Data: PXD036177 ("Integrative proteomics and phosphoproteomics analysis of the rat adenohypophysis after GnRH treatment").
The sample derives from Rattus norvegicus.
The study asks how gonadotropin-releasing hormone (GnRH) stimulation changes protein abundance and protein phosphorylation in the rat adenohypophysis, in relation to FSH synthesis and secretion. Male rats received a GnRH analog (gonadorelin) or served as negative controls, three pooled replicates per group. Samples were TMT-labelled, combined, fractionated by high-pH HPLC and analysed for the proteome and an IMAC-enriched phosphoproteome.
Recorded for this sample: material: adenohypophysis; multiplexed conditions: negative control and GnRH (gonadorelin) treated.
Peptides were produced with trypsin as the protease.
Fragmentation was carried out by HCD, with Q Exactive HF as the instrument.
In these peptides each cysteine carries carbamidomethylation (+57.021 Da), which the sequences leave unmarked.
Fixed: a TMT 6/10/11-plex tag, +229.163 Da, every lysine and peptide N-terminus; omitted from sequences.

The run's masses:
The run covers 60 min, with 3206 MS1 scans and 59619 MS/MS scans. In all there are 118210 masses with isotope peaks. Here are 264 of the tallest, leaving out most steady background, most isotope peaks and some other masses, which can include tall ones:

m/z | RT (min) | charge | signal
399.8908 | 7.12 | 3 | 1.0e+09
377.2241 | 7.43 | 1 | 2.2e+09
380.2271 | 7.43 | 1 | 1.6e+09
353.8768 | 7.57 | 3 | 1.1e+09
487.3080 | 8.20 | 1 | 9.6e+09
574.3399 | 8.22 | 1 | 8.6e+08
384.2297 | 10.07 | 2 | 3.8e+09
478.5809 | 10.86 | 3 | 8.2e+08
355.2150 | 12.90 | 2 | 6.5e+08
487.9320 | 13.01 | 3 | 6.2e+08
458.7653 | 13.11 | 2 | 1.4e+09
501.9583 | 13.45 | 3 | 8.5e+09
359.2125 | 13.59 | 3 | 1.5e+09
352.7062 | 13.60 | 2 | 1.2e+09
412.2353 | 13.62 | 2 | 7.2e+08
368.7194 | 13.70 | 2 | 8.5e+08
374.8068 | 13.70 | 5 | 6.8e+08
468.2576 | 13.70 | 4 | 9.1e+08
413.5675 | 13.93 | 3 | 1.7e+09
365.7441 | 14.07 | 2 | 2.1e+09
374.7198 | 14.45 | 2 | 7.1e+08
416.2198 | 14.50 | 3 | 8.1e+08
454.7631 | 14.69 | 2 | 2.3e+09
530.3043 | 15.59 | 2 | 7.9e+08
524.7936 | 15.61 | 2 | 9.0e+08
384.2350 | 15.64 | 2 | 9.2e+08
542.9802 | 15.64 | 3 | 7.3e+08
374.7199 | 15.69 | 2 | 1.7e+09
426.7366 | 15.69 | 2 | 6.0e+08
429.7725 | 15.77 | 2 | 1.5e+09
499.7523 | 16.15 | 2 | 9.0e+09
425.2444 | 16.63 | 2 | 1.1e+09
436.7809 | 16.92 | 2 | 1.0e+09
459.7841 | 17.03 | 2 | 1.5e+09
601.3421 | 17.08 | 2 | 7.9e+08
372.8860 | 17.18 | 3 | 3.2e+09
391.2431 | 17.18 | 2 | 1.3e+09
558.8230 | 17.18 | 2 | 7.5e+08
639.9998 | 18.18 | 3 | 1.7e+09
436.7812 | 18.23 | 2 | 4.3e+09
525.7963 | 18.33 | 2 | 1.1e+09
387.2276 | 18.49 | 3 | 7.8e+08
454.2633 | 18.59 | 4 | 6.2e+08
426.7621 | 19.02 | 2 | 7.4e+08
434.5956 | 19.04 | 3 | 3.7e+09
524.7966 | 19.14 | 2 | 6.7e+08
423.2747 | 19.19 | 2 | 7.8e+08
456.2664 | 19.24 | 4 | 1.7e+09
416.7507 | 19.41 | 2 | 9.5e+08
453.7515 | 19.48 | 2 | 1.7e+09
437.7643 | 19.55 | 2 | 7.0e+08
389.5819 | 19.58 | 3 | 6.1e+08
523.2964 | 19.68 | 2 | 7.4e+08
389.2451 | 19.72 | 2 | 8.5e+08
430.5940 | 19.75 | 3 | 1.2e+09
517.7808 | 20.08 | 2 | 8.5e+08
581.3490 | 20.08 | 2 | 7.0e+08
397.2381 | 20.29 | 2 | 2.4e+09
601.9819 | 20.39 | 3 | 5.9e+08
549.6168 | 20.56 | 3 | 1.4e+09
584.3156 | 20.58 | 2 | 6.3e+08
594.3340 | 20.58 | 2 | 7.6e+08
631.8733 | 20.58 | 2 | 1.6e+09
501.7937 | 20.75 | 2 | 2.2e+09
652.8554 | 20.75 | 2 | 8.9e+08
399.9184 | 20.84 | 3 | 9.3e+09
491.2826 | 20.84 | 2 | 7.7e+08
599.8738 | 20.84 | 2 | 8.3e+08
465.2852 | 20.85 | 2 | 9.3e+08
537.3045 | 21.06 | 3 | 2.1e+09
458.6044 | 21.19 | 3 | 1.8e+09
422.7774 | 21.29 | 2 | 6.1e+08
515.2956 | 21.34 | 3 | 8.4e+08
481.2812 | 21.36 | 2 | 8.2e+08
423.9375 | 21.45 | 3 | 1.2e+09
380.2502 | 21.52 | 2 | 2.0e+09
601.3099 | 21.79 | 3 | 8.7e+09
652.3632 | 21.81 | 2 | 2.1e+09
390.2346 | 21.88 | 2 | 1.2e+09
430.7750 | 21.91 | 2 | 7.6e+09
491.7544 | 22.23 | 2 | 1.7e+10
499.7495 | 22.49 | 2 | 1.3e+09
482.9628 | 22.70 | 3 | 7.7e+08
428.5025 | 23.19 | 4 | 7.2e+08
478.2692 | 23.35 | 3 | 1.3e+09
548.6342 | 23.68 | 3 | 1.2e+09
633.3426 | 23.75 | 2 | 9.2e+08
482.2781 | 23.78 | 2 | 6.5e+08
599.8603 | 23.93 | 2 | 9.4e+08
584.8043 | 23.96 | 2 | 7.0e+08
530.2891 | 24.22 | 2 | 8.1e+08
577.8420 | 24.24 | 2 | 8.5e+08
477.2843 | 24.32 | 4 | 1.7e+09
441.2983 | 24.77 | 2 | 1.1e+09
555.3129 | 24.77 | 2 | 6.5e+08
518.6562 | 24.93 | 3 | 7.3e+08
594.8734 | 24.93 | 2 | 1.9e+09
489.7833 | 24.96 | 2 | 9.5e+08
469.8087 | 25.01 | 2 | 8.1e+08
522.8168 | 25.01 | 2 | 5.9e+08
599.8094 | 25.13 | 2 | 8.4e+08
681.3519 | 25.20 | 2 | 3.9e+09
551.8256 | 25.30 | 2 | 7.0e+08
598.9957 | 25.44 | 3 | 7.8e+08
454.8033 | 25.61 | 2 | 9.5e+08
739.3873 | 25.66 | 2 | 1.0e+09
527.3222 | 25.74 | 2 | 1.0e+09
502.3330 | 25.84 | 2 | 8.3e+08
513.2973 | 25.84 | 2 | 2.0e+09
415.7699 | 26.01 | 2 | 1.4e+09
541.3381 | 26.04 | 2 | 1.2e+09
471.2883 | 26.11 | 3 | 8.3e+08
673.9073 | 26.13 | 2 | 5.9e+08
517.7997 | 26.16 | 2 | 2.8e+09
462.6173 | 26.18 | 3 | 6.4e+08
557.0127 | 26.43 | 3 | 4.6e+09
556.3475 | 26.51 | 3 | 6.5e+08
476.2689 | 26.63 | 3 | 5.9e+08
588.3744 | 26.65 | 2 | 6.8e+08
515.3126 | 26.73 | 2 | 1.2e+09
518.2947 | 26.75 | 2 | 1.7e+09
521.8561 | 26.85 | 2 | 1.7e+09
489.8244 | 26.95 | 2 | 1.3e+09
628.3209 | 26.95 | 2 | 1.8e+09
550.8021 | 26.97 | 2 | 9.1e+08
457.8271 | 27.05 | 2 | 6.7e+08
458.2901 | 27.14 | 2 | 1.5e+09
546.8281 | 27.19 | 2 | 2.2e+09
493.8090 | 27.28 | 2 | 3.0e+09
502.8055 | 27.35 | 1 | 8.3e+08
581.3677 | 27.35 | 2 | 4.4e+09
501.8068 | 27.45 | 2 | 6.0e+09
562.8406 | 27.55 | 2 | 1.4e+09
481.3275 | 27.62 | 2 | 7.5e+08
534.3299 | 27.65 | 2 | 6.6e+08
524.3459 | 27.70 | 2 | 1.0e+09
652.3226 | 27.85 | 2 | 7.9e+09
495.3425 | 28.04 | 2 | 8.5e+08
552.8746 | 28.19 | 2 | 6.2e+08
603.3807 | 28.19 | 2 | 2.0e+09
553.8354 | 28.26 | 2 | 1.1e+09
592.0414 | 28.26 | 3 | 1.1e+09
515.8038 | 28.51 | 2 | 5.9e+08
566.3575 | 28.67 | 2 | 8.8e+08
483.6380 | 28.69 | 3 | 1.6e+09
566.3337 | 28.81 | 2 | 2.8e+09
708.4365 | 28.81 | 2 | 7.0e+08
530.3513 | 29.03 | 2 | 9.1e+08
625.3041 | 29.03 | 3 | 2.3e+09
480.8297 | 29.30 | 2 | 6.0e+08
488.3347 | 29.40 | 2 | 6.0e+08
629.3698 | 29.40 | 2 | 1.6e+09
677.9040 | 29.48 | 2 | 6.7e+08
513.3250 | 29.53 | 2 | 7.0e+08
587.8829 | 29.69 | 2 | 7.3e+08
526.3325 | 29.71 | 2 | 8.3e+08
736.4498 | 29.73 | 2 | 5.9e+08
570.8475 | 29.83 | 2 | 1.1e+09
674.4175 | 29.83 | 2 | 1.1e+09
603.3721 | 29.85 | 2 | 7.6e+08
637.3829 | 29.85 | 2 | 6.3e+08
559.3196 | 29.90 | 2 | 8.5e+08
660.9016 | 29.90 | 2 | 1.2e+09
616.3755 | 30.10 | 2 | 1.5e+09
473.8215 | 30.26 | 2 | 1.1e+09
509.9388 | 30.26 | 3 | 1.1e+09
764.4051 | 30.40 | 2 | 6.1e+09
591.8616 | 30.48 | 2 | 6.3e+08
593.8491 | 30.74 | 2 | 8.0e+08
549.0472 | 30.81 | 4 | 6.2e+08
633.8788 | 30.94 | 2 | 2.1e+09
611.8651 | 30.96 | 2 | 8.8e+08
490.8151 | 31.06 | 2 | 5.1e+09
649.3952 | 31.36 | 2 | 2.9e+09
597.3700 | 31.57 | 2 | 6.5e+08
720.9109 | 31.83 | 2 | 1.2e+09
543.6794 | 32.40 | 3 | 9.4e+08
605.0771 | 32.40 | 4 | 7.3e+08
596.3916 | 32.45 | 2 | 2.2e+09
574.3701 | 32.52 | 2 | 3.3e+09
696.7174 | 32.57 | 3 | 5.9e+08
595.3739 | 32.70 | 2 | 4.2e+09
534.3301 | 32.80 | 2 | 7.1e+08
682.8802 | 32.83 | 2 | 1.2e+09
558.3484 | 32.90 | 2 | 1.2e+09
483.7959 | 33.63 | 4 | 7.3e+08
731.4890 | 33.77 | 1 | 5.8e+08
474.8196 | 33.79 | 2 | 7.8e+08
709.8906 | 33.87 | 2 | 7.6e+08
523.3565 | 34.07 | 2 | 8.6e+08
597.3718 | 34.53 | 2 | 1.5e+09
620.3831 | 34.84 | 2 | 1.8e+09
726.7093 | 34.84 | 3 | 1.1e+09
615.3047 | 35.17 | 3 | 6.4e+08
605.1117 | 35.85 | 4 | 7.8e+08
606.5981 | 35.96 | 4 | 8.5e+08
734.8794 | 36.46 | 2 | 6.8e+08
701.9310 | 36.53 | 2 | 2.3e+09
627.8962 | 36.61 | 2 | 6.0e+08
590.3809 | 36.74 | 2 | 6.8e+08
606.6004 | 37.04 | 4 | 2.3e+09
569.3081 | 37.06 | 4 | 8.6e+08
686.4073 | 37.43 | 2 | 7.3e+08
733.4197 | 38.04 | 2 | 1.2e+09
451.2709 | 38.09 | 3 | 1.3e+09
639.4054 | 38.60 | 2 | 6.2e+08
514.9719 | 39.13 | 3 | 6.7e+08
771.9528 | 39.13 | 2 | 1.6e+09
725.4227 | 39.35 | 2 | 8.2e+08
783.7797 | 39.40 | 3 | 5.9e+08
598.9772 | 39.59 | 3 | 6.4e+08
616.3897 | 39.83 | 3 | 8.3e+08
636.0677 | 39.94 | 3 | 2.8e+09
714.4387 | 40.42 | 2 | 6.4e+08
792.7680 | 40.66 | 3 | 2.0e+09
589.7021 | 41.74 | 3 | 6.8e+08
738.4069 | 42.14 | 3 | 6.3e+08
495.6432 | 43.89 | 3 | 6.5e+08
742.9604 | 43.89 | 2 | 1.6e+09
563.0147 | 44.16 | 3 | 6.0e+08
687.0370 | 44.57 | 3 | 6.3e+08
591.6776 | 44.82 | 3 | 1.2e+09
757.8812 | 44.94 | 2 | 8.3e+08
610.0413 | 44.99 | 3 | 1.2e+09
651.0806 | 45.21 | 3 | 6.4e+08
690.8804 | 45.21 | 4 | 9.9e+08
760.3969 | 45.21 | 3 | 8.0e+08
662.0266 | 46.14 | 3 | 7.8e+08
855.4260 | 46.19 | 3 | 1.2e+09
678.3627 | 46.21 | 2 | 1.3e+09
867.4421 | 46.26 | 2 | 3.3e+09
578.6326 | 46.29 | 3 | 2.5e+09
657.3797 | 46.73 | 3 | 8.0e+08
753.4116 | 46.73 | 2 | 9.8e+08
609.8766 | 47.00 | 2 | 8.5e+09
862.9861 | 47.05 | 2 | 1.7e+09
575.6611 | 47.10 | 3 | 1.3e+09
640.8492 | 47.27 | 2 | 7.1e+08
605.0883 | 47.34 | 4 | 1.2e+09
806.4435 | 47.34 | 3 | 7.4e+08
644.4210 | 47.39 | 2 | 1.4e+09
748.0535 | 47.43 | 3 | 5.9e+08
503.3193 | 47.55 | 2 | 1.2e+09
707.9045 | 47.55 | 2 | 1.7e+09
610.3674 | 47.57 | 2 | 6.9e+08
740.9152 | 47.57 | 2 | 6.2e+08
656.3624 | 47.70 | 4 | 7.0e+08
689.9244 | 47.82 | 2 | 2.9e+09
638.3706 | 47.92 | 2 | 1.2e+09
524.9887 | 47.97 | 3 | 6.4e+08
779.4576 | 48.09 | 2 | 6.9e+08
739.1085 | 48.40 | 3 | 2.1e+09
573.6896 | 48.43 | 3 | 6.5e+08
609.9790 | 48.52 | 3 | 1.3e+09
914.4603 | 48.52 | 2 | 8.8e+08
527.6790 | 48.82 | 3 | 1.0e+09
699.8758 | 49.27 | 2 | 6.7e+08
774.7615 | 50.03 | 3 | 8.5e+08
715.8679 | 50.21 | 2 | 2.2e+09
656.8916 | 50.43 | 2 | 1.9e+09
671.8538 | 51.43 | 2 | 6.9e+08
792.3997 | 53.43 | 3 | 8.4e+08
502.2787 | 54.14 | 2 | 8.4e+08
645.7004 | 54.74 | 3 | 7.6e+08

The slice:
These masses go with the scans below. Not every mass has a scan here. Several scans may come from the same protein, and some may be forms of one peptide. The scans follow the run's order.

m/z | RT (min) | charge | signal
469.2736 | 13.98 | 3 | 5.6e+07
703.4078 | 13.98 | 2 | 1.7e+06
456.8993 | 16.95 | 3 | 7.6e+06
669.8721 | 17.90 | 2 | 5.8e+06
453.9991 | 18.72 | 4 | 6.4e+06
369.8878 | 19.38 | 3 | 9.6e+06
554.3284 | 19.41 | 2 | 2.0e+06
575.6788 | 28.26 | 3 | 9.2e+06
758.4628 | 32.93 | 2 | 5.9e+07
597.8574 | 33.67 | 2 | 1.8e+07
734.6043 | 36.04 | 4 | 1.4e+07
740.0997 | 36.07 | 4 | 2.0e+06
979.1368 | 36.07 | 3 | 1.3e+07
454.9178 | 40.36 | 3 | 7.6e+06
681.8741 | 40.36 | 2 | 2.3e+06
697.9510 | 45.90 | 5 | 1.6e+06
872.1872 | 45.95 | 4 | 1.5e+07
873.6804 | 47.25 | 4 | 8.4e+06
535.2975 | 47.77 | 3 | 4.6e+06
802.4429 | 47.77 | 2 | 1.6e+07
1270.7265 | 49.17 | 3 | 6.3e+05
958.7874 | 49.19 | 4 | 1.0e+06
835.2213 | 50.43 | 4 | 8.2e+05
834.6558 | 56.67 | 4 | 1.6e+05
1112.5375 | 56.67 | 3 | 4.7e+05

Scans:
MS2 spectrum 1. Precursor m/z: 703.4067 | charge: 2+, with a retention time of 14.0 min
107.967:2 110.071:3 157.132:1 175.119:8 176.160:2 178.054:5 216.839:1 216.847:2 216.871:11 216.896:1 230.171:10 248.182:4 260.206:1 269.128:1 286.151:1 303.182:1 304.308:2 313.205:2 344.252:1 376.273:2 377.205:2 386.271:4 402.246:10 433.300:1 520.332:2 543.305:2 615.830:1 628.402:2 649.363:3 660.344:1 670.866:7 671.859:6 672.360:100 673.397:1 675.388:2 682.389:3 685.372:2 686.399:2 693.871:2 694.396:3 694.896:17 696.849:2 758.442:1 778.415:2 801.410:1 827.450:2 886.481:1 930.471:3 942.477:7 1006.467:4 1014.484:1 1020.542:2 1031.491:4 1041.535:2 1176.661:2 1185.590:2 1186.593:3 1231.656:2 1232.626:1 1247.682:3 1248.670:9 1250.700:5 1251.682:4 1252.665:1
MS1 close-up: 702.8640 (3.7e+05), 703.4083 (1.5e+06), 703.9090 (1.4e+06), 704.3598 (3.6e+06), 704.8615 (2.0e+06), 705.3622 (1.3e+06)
Matched peaks: {"230.171": "tag ion", "376.273": "y1", "386.271": "b1", "433.300": "y2", "520.332": "y3", "628.402": "b3", "649.363": "y4", "694.396": "precursor-H2O++", "694.896": "precursor-NH3++", "778.415": "y5", "886.481": "b5", "1020.542": "y7"}
Likeliest peptide: RIEEESGK
Reliability: fairly confident

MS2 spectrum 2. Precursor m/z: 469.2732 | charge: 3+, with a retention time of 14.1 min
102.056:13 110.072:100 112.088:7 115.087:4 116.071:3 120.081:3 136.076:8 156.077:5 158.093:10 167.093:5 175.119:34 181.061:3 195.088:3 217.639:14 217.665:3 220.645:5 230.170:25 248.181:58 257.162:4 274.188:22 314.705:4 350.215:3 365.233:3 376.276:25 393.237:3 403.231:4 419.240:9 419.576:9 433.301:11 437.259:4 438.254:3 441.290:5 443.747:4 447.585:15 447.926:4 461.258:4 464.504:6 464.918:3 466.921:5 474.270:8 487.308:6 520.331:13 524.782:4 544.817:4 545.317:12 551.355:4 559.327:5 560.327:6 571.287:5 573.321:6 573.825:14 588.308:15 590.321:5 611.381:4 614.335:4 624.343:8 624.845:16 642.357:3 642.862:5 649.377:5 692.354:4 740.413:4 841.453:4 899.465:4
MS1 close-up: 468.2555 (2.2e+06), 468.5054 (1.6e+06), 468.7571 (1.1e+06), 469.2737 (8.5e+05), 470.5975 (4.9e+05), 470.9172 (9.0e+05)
The same neutral mass as scan 1, in a different charge state and at about the same time. Recurring here: that scan's y1, y2, y3 and y4.
Matched peaks: {"102.056": "E immonium", "112.088": "R-NH3 immonium", "230.170": "tag ion", "314.705": "b3++", "376.276": "y1", "433.301": "y2", "443.747": "b5++", "520.331": "y3", "611.381": "b3-NH3", "649.377": "y4", "740.413": "b4-NH3"}
Likeliest peptide: RIEEESGK
Reliability: fairly confident

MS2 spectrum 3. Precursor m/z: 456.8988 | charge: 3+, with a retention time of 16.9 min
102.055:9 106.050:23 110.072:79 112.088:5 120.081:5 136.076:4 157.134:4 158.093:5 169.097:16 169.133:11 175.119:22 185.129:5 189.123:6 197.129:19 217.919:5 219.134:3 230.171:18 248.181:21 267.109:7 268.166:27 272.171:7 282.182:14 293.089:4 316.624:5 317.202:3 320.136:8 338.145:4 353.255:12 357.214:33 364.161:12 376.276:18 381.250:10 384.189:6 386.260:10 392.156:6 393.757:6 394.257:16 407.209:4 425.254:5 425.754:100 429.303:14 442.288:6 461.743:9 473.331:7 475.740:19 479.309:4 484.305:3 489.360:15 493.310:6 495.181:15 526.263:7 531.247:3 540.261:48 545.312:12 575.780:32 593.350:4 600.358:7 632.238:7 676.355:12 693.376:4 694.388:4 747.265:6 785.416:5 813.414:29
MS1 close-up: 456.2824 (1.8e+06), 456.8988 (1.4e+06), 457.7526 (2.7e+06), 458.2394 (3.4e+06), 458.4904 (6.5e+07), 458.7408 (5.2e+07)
Matched peaks: {"102.055": "E immonium", "106.050": "y1", "110.072": "H immonium", "219.134": "y2", "230.171": "tag ion", "317.202": "b1", "320.136": "int HEA-H2O", "338.145": "int HEA", "407.209": "b5++", "475.740": "b6++", "540.261": "b7++", "545.312": "b3", "575.780": "b8++", "676.355": "b4", "785.416": "a5", "813.414": "b5"}
Likeliest peptide: SVEMHHEALS
Reliability: confident

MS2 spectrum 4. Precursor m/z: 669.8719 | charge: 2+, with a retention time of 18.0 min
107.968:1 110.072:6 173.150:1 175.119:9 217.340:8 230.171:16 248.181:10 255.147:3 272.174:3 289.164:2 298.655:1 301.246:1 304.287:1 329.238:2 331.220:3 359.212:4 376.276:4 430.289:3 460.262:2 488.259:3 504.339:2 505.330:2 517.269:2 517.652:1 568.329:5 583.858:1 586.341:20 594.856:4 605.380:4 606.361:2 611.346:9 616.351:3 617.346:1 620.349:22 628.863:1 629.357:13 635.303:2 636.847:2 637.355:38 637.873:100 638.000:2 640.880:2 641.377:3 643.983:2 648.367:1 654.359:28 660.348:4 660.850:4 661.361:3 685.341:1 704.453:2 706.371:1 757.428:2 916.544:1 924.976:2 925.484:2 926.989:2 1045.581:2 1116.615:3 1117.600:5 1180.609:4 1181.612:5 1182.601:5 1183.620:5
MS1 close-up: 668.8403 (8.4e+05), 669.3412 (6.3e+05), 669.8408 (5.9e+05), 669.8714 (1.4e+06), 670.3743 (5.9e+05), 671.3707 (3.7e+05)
Matched peaks: {"230.171": "tag ion", "331.220": "a1", "359.212": "b1", "376.276": "y1", "430.289": "y2-NH3", "460.262": "a2", "488.259": "b2", "504.339": "y3", "605.380": "y4", "635.303": "b3", "637.873": "precursor-CH4SO++", "661.361": "precursor-NH3++", "704.453": "y5"}
Likeliest peptide: EEM(+15.99)VTGAK
Reliability: fairly confident

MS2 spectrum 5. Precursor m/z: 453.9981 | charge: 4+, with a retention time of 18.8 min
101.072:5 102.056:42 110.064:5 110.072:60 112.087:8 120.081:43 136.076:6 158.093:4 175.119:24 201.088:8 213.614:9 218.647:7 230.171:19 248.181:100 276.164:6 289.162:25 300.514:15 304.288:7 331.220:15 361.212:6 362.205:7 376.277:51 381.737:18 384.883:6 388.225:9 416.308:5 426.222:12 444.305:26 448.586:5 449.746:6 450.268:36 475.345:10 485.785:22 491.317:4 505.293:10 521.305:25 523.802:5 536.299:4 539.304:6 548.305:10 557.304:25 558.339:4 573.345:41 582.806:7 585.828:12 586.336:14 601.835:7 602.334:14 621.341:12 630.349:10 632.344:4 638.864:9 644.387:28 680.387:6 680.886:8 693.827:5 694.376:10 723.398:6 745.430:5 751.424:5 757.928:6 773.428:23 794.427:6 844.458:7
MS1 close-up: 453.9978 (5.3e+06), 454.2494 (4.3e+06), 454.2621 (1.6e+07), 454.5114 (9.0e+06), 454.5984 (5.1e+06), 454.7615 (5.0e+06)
Matched peaks: {"101.072": "Q immonium", "102.056": "E immonium", "110.072": "H immonium", "112.087": "R-NH3 immonium", "120.081": "F immonium", "158.093": "y1-NH3", "175.119": "y1", "213.614": "y4++", "230.171": "tag ion", "289.162": "y3", "331.220": "b1", "361.212": "b4++", "426.222": "y4", "449.746": "precursor-NH3++++", "450.268": "b6-H2O++", "523.802": "b7++", "601.835": "b9++", "621.341": "b10-H2O++", "630.349": "b10++", "694.376": "b11++"}
Likeliest peptide: TSFRPVEVGGQHGGR
Reliability: confident

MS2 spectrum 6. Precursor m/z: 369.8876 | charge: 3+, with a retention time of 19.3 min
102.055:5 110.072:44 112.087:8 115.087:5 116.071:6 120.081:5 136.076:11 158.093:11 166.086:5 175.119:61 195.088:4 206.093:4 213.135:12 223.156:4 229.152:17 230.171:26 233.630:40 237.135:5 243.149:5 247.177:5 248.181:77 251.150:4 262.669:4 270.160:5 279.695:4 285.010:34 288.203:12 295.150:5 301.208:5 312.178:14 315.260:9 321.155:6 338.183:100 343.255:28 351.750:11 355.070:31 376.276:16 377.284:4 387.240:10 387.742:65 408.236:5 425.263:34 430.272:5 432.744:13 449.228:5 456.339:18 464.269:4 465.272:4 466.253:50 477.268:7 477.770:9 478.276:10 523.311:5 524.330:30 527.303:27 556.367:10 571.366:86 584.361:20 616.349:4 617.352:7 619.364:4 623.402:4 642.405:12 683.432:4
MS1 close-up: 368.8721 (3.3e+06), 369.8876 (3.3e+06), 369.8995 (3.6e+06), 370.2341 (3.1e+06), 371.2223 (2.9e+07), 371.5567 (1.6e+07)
Matched peaks: {"110.072": "H immonium", "112.087": "R-NH3 immonium", "158.093": "y1-NH3", "175.119": "y1", "230.171": "tag ion", "233.630": "y4++", "295.150": "y2-NH3", "312.178": "y2", "315.260": "a1", "343.255": "b1", "449.228": "y4-NH3", "456.339": "b2", "466.253": "y4", "571.366": "b3", "642.405": "b4"}
Likeliest peptide: IIDAPGHR
Reliability: confident

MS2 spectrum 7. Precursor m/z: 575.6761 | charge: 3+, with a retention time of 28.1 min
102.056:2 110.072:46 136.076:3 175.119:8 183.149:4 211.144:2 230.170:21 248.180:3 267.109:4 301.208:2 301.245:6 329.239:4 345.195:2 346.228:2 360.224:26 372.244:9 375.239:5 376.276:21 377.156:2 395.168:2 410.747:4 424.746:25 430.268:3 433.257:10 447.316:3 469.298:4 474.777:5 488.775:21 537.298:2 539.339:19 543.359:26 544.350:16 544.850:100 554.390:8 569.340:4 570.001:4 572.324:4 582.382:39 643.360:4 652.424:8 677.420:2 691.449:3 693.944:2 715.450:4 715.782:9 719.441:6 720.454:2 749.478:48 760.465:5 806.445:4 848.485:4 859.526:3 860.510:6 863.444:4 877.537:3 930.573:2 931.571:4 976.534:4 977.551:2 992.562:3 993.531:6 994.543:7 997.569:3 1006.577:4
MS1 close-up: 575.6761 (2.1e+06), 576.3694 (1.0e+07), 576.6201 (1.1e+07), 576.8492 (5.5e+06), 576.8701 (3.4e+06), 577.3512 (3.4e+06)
Matched peaks: {"102.056": "E immonium", "110.072": "H immonium", "136.076": "Y immonium", "183.149": "int PI-CO", "211.144": "int PI", "230.170": "tag ion", "267.109": "int HE", "301.208": "b1", "360.224": "b5++", "372.244": "b2", "375.239": "y4++", "376.276": "y1", "377.156": "int HEQ-H2O", "395.168": "int HEQ", "424.746": "b6++", "469.298": "b3", "488.775": "b7++", "537.298": "b8++", "539.339": "y2", "554.390": "a4", "570.001": "precursor-NH3+++", "572.324": "y7++", "582.382": "b4", "652.424": "y3", "691.449": "a5", "719.441": "b5", "749.478": "y4", "848.485": "b6", "860.510": "y5-NH3", "877.537": "y5", "976.534": "b7", "1006.577": "y6"}
Likeliest peptide: AAPIHEQPLYK
Reliability: confident

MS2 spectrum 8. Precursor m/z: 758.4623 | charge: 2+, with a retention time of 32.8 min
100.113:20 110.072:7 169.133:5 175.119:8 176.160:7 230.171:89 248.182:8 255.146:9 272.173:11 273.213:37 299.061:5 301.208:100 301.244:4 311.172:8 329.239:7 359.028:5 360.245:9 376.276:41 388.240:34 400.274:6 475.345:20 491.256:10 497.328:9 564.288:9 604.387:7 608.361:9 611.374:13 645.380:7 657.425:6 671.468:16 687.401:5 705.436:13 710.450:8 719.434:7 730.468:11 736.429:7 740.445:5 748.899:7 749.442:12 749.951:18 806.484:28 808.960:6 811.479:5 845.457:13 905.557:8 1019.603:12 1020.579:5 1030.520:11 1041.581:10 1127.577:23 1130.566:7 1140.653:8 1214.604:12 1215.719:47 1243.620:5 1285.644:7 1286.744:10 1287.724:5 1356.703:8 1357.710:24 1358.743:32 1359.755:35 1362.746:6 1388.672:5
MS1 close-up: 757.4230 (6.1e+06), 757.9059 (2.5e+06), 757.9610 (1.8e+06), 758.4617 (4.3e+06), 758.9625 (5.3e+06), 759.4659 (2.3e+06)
Matched peaks: {"230.171": "tag ion", "273.213": "a1", "301.208": "b1", "311.172": "int PVN", "376.276": "y1", "475.345": "y2", "497.328": "b3", "604.387": "y3", "608.361": "y9++", "611.374": "b4", "705.436": "y4", "710.450": "b5", "749.951": "precursor-NH3++", "806.484": "y5", "811.479": "b6", "905.557": "y6", "1019.603": "y7", "1041.581": "b8", "1140.653": "b9", "1215.719": "y9"}
Likeliest peptide: APVNVTTEVK
Reliability: confident

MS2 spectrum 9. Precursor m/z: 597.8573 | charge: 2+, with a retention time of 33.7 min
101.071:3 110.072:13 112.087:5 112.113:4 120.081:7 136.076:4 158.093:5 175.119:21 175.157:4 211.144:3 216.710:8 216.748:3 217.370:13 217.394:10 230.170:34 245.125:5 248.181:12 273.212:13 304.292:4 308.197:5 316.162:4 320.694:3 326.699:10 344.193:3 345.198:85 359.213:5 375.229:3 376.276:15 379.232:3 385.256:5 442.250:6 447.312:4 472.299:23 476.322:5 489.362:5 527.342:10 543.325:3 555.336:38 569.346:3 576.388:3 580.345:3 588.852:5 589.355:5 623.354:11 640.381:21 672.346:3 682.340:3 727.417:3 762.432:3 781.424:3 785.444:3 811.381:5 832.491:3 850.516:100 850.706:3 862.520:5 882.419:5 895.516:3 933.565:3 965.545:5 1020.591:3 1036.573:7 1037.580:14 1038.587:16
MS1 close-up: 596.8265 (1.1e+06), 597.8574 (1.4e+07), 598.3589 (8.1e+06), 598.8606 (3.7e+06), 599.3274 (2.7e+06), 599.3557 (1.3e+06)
Matched peaks: {"112.087": "R-NH3 immonium", "158.093": "y1-NH3", "175.119": "y1", "211.144": "int PL", "230.170": "tag ion", "245.125": "y2-NH3", "308.197": "int PLP", "316.162": "y3-NH3", "320.694": "y6++", "345.198": "b1", "379.232": "int PPIA", "442.250": "b2", "527.342": "a3", "543.325": "y5", "555.336": "b3", "588.852": "precursor-H2O++", "589.355": "precursor-H2O++ 13C", "623.354": "y6-NH3", "640.381": "y6", "850.516": "y8", "862.520": "b6", "933.565": "b7", "1020.591": "b8"}
Likeliest peptide: DPLPPIASR
Reliability: confident

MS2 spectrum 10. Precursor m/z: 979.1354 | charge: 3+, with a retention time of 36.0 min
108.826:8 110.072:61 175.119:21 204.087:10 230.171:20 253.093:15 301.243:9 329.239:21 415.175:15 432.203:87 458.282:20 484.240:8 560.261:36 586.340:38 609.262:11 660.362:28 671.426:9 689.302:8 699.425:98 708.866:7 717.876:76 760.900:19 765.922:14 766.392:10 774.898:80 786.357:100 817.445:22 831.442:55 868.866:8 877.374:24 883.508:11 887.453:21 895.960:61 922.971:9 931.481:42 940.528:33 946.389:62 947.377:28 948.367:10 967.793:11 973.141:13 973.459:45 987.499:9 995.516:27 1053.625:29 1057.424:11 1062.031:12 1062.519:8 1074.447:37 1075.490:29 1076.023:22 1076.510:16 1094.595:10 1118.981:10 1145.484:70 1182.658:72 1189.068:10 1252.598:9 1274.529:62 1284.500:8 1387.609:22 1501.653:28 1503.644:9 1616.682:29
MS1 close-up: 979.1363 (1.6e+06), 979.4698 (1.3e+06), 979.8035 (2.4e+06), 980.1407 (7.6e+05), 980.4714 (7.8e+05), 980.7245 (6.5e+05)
Matched peaks: {"110.072": "H immonium", "175.119": "y1", "230.171": "tag ion", "253.093": "int HD", "301.243": "a1", "329.239": "b1", "415.175": "y3-NH3", "432.203": "y3", "458.282": "b2", "484.240": "int PSGLE", "560.261": "y4", "586.340": "b3", "660.362": "b10++", "671.426": "a4", "689.302": "y5", "699.425": "b4", "708.866": "b11-H2O++", "717.876": "b11++", "766.392": "b12-NH3++", "774.898": "b12++", "786.357": "y6", "831.442": "b13++", "868.866": "y14-NH3++", "877.374": "y14++", "883.508": "b6", "887.453": "b14-NH3++", "895.960": "b14++", "922.971": "b15-NH3++", "931.481": "b15++", "940.528": "b7", "946.389": "y7", "973.459": "precursor-NH3+++", "995.516": "b16++", "1053.625": "b8", "1057.424": "y8-NH3", "1074.447": "y8", "1118.981": "y19++", "1145.484": "y9", "1182.658": "b9", "1252.598": "b20++", "1274.529": "y10", "1387.609": "y11", "1501.653": "y12", "1616.682": "y13"}
Likeliest peptide: VEQLPSGLEHDNLEAQCPEQPCR
Reliability: confident

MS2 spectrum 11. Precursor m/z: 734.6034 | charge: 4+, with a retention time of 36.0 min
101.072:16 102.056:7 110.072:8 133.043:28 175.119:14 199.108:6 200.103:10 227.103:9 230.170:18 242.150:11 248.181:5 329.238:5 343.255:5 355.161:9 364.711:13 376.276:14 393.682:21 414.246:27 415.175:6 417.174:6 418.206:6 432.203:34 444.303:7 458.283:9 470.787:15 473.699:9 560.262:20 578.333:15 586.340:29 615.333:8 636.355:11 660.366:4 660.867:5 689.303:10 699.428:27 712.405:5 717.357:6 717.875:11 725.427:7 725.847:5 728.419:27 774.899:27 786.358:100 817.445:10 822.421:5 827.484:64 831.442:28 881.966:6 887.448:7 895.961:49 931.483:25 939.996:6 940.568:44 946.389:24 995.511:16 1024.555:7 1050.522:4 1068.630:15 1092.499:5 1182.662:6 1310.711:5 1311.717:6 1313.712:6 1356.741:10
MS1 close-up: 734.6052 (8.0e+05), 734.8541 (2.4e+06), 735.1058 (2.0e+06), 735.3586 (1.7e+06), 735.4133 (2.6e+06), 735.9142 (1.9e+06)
Same neutral mass as scan 10, in a different charge state and at about the same time. Recurring here: that scan's b15++, b16++, y1, y3, y4, y5, y6 and y7.
Matched peaks: {"101.072": "Q immonium", "102.056": "E immonium", "110.072": "H immonium", "133.043": "C(cam) immonium", "175.119": "y1", "199.108": "int PE-CO", "200.103": "int AQ", "227.103": "int PE", "230.170": "tag ion", "242.150": "int QL", "329.238": "b1", "355.161": "int PEQ", "393.682": "y6++", "415.175": "y3-NH3", "432.203": "y3", "458.283": "b2", "473.699": "y7++", "560.262": "y4", "586.340": "b3", "660.366": "b10++", "660.867": "b10++ 13C", "689.303": "y5", "699.428": "b4", "717.875": "b11++", "774.899": "b12++", "786.358": "y6", "831.442": "b13++", "887.448": "b14-NH3++", "895.961": "b14++", "931.483": "b15++", "946.389": "y7", "995.511": "b16++", "1182.662": "b9"}
Likeliest peptide: VEQLPSGLEHDNLEAQCPEQPCR
Reliability: confident

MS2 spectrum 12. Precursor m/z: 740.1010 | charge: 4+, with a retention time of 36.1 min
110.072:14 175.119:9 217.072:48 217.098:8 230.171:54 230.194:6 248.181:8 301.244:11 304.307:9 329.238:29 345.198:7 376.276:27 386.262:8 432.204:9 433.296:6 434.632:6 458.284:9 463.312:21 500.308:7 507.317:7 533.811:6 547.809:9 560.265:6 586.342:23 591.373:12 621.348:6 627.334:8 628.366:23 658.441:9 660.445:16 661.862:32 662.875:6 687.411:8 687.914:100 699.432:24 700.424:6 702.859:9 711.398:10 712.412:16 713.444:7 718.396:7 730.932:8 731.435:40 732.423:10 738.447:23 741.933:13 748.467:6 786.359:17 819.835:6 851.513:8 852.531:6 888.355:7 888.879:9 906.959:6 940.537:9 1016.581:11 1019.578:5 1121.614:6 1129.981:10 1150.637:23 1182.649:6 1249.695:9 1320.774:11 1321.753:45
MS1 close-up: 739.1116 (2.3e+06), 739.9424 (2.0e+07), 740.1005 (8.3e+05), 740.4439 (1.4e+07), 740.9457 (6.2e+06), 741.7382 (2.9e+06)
Relative to scan 11, the neutral mass is about 21.99 Da heavier. Recurring here: that scan's b2, b3, b4, b9, y1, y3, y4 and y6. Shifted by that mass, divided by the ion's charge: scan 11's b14++ to 906.959.
Matched peaks: {"110.072": "H immonium", "175.119": "y1", "230.171": "tag ion", "301.244": "a1", "329.238": "b1", "432.204": "y3", "458.284": "b2", "560.265": "y4", "586.342": "b3", "699.432": "b4", "786.359": "y6", "819.835": "y13++", "888.355": "y14++", "906.959": "b14++", "940.537": "b7", "1129.981": "y19++", "1182.649": "b9"}
Likeliest peptide: VEQLPSGLEHDNLEAQCPEQPCR, carrying a sodium ion in place of a proton (+21.982 Da) at an undetermined site
Reliability: fairly confident

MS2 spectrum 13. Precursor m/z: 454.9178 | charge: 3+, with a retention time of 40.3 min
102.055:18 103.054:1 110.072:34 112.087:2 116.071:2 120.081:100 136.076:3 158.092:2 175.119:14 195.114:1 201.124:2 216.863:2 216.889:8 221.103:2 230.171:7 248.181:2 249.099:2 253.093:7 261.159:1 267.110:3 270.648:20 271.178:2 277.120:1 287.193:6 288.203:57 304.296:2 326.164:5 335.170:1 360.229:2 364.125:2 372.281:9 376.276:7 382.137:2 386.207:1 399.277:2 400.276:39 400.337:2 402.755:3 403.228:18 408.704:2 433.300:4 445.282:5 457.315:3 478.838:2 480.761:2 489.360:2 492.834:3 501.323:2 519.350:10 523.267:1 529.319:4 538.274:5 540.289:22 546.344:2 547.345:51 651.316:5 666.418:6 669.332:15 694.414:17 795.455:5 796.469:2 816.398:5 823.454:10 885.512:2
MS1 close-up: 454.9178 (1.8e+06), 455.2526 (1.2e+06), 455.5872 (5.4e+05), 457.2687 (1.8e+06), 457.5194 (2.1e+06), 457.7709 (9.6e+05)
Matched peaks: {"102.055": "E immonium", "110.072": "H immonium", "112.087": "R-NH3 immonium", "120.081": "F immonium", "158.092": "y1-NH3", "175.119": "y1", "230.171": "tag ion", "249.099": "int EH-H2O", "253.093": "int HD", "261.159": "int LF", "267.110": "int EH", "270.648": "y4++", "271.178": "y2-NH3", "277.120": "int FE", "287.193": "b1", "288.203": "y2", "326.164": "y5-H2O++", "335.170": "y5++", "364.125": "int EHD-H2O", "372.281": "a2", "382.137": "int EHD", "386.207": "y3-NH3", "400.276": "b2", "403.228": "y3", "408.704": "y6++", "480.761": "b6++", "519.350": "a3", "523.267": "y4-NH3", "538.274": "b7++", "540.289": "y4", "547.345": "b3", "651.316": "y5-H2O", "666.418": "a4", "669.332": "y5", "694.414": "b4", "816.398": "y6", "823.454": "b5"}
Likeliest peptide: GLFFEHDLR
Reliability: confident

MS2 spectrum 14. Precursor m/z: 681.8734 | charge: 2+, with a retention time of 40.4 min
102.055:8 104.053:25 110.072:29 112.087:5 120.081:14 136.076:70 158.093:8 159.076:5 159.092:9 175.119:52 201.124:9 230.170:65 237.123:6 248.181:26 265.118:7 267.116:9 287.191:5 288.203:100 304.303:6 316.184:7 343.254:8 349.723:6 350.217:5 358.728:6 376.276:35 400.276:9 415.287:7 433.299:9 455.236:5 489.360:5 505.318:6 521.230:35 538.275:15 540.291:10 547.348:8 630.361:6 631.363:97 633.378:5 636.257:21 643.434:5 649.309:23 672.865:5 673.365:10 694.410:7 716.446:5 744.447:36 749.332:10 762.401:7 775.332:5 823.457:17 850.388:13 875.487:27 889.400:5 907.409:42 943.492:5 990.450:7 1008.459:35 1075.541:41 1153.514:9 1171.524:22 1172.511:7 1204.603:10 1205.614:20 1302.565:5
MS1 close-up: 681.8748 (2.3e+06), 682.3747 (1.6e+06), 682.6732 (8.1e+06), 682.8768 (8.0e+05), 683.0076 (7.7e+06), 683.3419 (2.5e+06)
Same neutral mass as scan 13, in a different charge state and at about the same time. Recurring here: that scan's b2, b3, b4, b5, b7++, y1, y2 and y4.
Matched peaks: {"102.055": "E immonium", "110.072": "H immonium", "112.087": "R-NH3 immonium", "120.081": "F immonium", "158.093": "y1-NH3", "175.119": "y1", "230.170": "tag ion", "287.191": "b1", "288.203": "y2", "400.276": "b2", "538.275": "b7++", "540.291": "y4", "547.348": "b3", "672.865": "precursor-H2O++", "673.365": "precursor-NH3++", "694.410": "b4", "823.457": "b5", "1075.541": "b7"}
Likeliest peptide: GLFFEHDLR
Reliability: confident

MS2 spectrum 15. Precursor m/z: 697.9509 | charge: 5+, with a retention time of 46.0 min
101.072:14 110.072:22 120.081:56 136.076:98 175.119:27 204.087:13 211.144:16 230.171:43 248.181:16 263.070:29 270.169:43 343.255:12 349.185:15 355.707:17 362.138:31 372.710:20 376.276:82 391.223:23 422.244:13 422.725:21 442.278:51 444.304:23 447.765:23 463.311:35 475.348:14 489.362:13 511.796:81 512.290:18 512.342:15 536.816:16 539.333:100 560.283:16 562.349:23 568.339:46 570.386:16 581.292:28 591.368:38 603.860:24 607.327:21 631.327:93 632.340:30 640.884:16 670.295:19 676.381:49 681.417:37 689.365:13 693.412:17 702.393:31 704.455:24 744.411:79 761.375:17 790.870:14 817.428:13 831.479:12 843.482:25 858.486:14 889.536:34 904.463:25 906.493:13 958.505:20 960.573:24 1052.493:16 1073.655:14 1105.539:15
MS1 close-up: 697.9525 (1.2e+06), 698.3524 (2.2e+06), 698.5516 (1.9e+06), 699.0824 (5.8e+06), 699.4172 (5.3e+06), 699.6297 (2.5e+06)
Matched peaks: {"120.081": "F immonium", "136.076": "Y immonium", "175.119": "y1", "230.171": "tag ion", "270.169": "y5++", "362.138": "int VDM(+15.99)", "442.278": "y4", "512.342": "int PGK", "539.333": "y5", "560.283": "b4", "631.327": "b5", "702.393": "y6", "744.411": "b6", "761.375": "y18+++", "817.428": "y7", "843.482": "b7", "858.486": "b13++", "904.463": "y8", "958.505": "b8", "1105.539": "b9"}
Likeliest peptide: SGDAAIVDM(+15.99)VPGKPM(+15.99)CVESFSDYPPLGR
Reliability: confident

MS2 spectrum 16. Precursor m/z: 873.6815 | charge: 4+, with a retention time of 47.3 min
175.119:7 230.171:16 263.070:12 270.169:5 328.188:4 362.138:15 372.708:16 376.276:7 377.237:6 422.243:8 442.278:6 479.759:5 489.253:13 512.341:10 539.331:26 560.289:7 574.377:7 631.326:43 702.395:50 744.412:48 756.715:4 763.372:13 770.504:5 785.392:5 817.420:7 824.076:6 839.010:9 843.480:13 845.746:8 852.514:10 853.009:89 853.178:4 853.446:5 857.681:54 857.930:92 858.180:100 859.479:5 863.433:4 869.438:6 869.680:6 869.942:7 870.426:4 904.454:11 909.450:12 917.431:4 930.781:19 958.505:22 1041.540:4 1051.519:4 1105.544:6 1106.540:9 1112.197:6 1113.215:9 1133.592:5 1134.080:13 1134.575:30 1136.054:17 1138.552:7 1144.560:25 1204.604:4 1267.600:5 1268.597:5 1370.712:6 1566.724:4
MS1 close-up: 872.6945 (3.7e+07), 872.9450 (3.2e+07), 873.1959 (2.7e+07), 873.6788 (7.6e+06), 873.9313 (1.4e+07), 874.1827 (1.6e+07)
Relative to scan 15, this peptide measures about 5.98 Da heavier. The peaks in common include scan 15's b9, y1, y4, y5, y5++, y6, y7 and y8. Shifted by that mass, divided by the ion's charge: that scan's y18+++ to 763.372.
Matched peaks: {"175.119": "y1", "230.171": "tag ion", "270.169": "y5++", "328.188": "int IVD", "362.138": "int VDM(+15.99)", "442.278": "y4", "489.253": "b3", "512.341": "int PGK", "539.331": "y5", "560.289": "b4", "631.326": "b5", "702.395": "y6", "744.412": "b6", "763.372": "y18+++", "817.420": "y7", "843.480": "b7", "857.681": "precursor-CH4SO++++", "857.930": "precursor-CH4SO++++ 13C", "858.180": "precursor-CH4SO++++ 13C2", "904.454": "y8", "958.505": "b8", "1041.540": "b9-CH4SO", "1051.519": "y9", "1105.544": "b9", "1136.054": "y18-NH3++", "1138.552": "y10", "1144.560": "y18++", "1204.604": "b10", "1267.600": "y20++"}
Likeliest peptide: SGDAAIVDM(+15.99)VPGKPMCVESFSDYPPLGR with a sodium ion in place of a proton (+21.982 Da); the site is not settled
Reliability: fairly confident

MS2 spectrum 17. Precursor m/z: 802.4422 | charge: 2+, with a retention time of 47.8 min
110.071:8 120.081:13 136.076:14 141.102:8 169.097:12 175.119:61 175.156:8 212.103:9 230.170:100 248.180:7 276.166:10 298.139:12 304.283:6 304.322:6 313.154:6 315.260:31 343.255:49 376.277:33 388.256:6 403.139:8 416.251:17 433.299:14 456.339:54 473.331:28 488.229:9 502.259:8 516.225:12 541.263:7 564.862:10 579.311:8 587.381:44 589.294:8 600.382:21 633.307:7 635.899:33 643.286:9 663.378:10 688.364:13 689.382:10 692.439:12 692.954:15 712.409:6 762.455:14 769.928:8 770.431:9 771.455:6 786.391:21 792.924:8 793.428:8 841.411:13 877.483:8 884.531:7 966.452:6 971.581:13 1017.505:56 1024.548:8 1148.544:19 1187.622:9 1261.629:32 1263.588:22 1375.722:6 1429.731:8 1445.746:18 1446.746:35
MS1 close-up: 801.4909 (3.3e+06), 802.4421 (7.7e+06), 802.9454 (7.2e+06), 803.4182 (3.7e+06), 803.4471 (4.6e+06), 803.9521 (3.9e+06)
Matched peaks: {"175.119": "y1", "230.170": "tag ion", "315.260": "a1", "343.255": "b1", "456.339": "b2", "587.381": "b3", "633.307": "y5", "971.581": "b7", "1017.505": "y9", "1148.544": "y10", "1261.629": "y11"}
Likeliest peptide: ILMPSLSPTMER
Reliability: confident

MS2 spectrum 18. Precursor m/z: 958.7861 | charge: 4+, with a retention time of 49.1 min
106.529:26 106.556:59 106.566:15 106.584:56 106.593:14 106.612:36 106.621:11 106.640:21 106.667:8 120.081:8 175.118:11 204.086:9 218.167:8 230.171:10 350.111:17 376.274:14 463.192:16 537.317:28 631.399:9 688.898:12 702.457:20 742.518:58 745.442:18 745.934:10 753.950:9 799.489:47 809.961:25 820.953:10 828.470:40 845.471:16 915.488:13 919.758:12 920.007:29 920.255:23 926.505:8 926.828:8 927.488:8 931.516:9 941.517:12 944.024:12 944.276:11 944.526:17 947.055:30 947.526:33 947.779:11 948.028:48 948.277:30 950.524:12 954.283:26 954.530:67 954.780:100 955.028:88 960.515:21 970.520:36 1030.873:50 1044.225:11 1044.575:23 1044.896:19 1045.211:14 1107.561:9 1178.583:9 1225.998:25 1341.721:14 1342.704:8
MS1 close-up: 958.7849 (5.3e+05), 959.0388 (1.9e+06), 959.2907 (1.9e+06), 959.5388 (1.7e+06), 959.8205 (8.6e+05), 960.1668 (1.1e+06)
Matched peaks: {"175.118": "y1", "230.171": "tag ion", "688.898": "b10++", "702.457": "b2", "742.518": "y4", "745.442": "b11++", "753.950": "y11++", "809.961": "b12++", "845.471": "b13++", "926.505": "b22+++", "947.055": "y14++", "954.283": "precursor-H2O++++", "954.530": "precursor-NH3++++", "954.780": "precursor-NH3++++ 13C", "955.028": "precursor-NH3++++ 13C2", "970.520": "b15++", "1030.873": "b25+++", "1044.225": "y27+++", "1044.575": "b7-NH3"}
Likeliest peptide: KDGSASGTTLLEALDCILPPTRPTDKPLR plus a sodium ion in place of a proton (+21.982 Da), site not determined
Reliability: tentative

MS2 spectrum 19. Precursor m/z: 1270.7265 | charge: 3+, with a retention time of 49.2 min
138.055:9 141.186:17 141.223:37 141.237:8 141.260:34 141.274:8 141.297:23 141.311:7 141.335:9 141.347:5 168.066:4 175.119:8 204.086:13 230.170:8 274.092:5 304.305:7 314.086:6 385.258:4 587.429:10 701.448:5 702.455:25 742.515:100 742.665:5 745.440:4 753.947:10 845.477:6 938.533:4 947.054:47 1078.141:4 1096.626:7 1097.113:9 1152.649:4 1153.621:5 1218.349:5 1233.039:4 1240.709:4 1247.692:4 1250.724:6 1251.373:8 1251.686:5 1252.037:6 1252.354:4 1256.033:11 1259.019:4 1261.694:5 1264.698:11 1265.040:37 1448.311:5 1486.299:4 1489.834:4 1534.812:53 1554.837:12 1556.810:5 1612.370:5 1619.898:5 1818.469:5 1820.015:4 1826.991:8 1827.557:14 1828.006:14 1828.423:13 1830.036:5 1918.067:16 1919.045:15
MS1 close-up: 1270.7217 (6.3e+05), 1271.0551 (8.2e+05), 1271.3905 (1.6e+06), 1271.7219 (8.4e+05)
Matched peaks: {"175.119": "y1", "230.170": "tag ion", "385.258": "y3", "587.429": "b1", "702.455": "b2", "742.515": "y4", "745.440": "b11++", "753.947": "y11++", "845.477": "b13++", "938.533": "y14-NH3++", "947.054": "y14++", "1096.626": "y17++", "1152.649": "b18++", "1264.698": "precursor-H2O+++", "1265.040": "precursor-NH3+++", "1534.812": "b25++", "1554.837": "y27++", "1612.370": "y28++", "1918.067": "b15"}
Likeliest peptide: KDGSASGTTLLEALDCILPPTRPTDKPLR
Reliability: fairly confident

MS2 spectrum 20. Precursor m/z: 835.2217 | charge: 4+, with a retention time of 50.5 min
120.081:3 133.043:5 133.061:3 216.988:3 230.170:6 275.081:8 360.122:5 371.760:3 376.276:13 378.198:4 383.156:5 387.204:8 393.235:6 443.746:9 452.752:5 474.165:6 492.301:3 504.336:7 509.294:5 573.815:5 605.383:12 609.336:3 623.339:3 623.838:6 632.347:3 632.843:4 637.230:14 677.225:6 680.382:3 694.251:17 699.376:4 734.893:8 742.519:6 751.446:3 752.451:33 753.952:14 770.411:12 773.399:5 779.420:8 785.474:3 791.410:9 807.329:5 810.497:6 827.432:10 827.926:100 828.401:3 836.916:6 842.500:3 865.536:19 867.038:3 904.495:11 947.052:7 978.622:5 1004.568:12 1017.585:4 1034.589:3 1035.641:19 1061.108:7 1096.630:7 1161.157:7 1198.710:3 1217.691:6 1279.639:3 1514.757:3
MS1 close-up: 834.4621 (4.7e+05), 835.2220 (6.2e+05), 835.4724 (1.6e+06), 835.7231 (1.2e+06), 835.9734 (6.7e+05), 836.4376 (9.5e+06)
Against scan 19, this peptide measures about 472.30 Da lighter. The peaks in common include that scan's y4, y11++, y14++ and y17++.
Matched peaks: {"133.043": "C(cam) immonium", "230.170": "tag ion", "371.760": "y4++", "742.519": "y4", "753.952": "y11++", "773.399": "b7-H2O", "791.410": "b7", "810.497": "y12++", "867.038": "y13++", "904.495": "b8", "947.052": "y14++", "1004.568": "y15++", "1017.585": "b9", "1061.108": "y16++", "1096.630": "y17++", "1161.157": "y18++", "1217.691": "y19++"}
Likeliest peptide: GSASGTTLLEALDCILPPTRPTDKPLR
Reliability: fairly confident

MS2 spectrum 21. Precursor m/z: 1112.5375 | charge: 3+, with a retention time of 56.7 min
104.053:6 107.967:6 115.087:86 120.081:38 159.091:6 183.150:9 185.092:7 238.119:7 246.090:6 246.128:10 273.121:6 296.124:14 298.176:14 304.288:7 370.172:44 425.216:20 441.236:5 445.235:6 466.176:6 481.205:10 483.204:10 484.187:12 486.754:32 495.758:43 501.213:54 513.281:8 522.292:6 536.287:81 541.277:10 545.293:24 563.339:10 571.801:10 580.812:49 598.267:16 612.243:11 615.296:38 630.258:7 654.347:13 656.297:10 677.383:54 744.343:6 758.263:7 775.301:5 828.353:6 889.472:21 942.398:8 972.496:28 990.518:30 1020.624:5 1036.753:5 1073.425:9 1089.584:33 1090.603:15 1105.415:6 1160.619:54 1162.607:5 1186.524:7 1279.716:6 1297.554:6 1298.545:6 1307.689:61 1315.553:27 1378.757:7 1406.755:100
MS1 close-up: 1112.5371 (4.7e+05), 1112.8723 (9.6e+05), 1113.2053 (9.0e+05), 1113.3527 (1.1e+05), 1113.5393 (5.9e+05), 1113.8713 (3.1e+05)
Matched peaks: {"104.053": "M immonium", "120.081": "F immonium", "159.091": "W immonium", "185.092": "int PS", "246.090": "int NM", "273.121": "int SAN", "298.176": "int PIS", "370.172": "int PSAN", "501.213": "y5-H2O", "541.277": "int PISGW", "563.339": "b3", "598.267": "y6-H2O", "677.383": "b4", "889.472": "b6", "972.496": "b7-H2O", "990.518": "b7", "1089.584": "b8", "1160.619": "b9", "1307.689": "b10", "1378.757": "a11", "1406.755": "b11"}
Likeliest peptide: IGYNPDTVAFVPISGWNGDNMLEPSANMP
Reliability: fairly confident

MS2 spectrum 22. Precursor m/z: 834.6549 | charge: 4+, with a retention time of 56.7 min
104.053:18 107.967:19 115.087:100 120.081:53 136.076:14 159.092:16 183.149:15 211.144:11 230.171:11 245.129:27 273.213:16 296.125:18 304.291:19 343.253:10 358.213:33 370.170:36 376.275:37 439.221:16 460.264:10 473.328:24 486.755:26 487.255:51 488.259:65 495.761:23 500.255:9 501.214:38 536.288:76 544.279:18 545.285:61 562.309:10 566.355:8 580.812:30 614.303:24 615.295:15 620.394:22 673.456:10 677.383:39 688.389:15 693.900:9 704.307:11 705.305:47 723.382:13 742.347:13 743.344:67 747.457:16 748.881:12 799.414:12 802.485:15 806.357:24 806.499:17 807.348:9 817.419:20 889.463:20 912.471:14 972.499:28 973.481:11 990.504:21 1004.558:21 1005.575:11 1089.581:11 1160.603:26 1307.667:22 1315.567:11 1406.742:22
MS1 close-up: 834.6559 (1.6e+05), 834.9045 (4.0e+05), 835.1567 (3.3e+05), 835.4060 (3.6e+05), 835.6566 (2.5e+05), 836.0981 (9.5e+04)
Same neutral mass as scan 21, in a different charge state and at about the same time. Shared peaks include that scan's b4, b6, b7, b8, b9, b10 and b11.
Matched peaks: {"104.053": "M immonium", "120.081": "F immonium", "136.076": "Y immonium", "159.092": "W immonium", "230.171": "tag ion", "343.253": "b1", "370.170": "int PSAN", "501.214": "y5-H2O", "677.383": "b4", "889.463": "b6", "972.499": "b7-H2O", "973.481": "b7-NH3", "990.504": "b7", "1089.581": "b8", "1160.603": "b9", "1307.667": "b10", "1406.742": "b11"}
Likeliest peptide: IGYNPDTVAFVPISGWNGDNMLEPSANMP
Reliability: fairly confident

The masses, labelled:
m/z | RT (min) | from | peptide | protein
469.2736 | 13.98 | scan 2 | RIEEESGK | Pdxdc1
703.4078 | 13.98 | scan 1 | RIEEESGK | Pdxdc1
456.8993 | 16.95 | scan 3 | SVEMHHEALS | Eef1a1 (or a close relative)
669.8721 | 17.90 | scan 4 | EEM(+15.99)VTGAK | Syvn1
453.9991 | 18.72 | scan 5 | TSFRPVEVGGQHGGR | Casc3
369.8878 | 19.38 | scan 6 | IIDAPGHR | Eef1a1 (or a close relative)
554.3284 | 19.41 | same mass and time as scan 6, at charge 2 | IIDAPGHR | Eef1a1 (or a close relative)
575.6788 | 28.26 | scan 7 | AAPIHEQPLYK | Mrpl37
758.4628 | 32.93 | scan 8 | APVNVTTEVK | Eef1a1
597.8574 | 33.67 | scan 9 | DPLPPIASR | Mrpl37
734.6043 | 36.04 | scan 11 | VEQLPSGLEHDNLEAQCPEQPCR | Pdxdc1
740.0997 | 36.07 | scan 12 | VEQLPSGLEHDNLEAQCPEQPCR + a sodium ion in place of a proton (+21.982 Da) (site open) | Pdxdc1
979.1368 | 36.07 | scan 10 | VEQLPSGLEHDNLEAQCPEQPCR | Pdxdc1
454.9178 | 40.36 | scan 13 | GLFFEHDLR | Casc3
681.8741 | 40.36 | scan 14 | GLFFEHDLR | Casc3
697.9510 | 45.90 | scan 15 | SGDAAIVDM(+15.99)VPGKPM(+15.99)CVESFSDYPPLGR | Eef1a1
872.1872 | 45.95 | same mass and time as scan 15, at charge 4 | SGDAAIVDM(+15.99)VPGKPM(+15.99)CVESFSDYPPLGR | Eef1a1
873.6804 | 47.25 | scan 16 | SGDAAIVDM(+15.99)VPGKPMCVESFSDYPPLGR and a sodium ion in place of a proton (+21.982 Da), position not fixed by the fragments | Eef1a1
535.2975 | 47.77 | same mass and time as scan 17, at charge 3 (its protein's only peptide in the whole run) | ILMPSLSPTMER | Dihydrolipoamide acetyltransferase component of pyruvate dehydrogenase complex (A6HNQ4) (rests on one peptide)
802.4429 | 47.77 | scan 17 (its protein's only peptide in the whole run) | ILMPSLSPTMER | Dihydrolipoamide acetyltransferase component of pyruvate dehydrogenase complex (A6HNQ4) (rests on one peptide)
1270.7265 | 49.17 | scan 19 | KDGSASGTTLLEALDCILPPTRPTDKPLR | Eef1a1
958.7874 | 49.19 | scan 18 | KDGSASGTTLLEALDCILPPTRPTDKPLR plus a sodium ion in place of a proton (+21.982 Da), site not determined (only a guess) | Eef1a1, if the peptide is right
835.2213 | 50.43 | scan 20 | GSASGTTLLEALDCILPPTRPTDKPLR | Eef1a1
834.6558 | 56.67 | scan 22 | IGYNPDTVAFVPISGWNGDNMLEPSANMP | Eef1a1
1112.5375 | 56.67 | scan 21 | IGYNPDTVAFVPISGWNGDNMLEPSANMP | Eef1a1

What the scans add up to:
- Scans 1, 2, 10, 11 and 12: 2 peptides of Pyridoxal-dependent decarboxylase domain-containing protein 1 (Pdxdc1, A0A1W2Q6L1). These scans cover residues 33-40 and 769-791 of its 820 residues.
- Scans 3, 6, 8, 15, 16, 19, 20, 21 and 22: 7 peptides of Elongation factor 1-alpha 1 (Eef1a1, P62630). These scans cover residues 89-96, 181-209, 219-247, 281-300 and 396-423 of its 462 residues. 2 of the peptides could also come from a close relative. Scan 18 may belong here too.
- Scans 5, 13 and 14: 2 peptides of Protein CASC3 (Casc3, A0A8I6G9Z5). These scans cover residues 181-189 and 319-333 of its 724 residues.
- Scans 7 and 9: 2 peptides of Large ribosomal subunit protein mL37 (Mrpl37, Q6AXT0). These scans cover residues 90-100 and 234-242 of its 423 residues.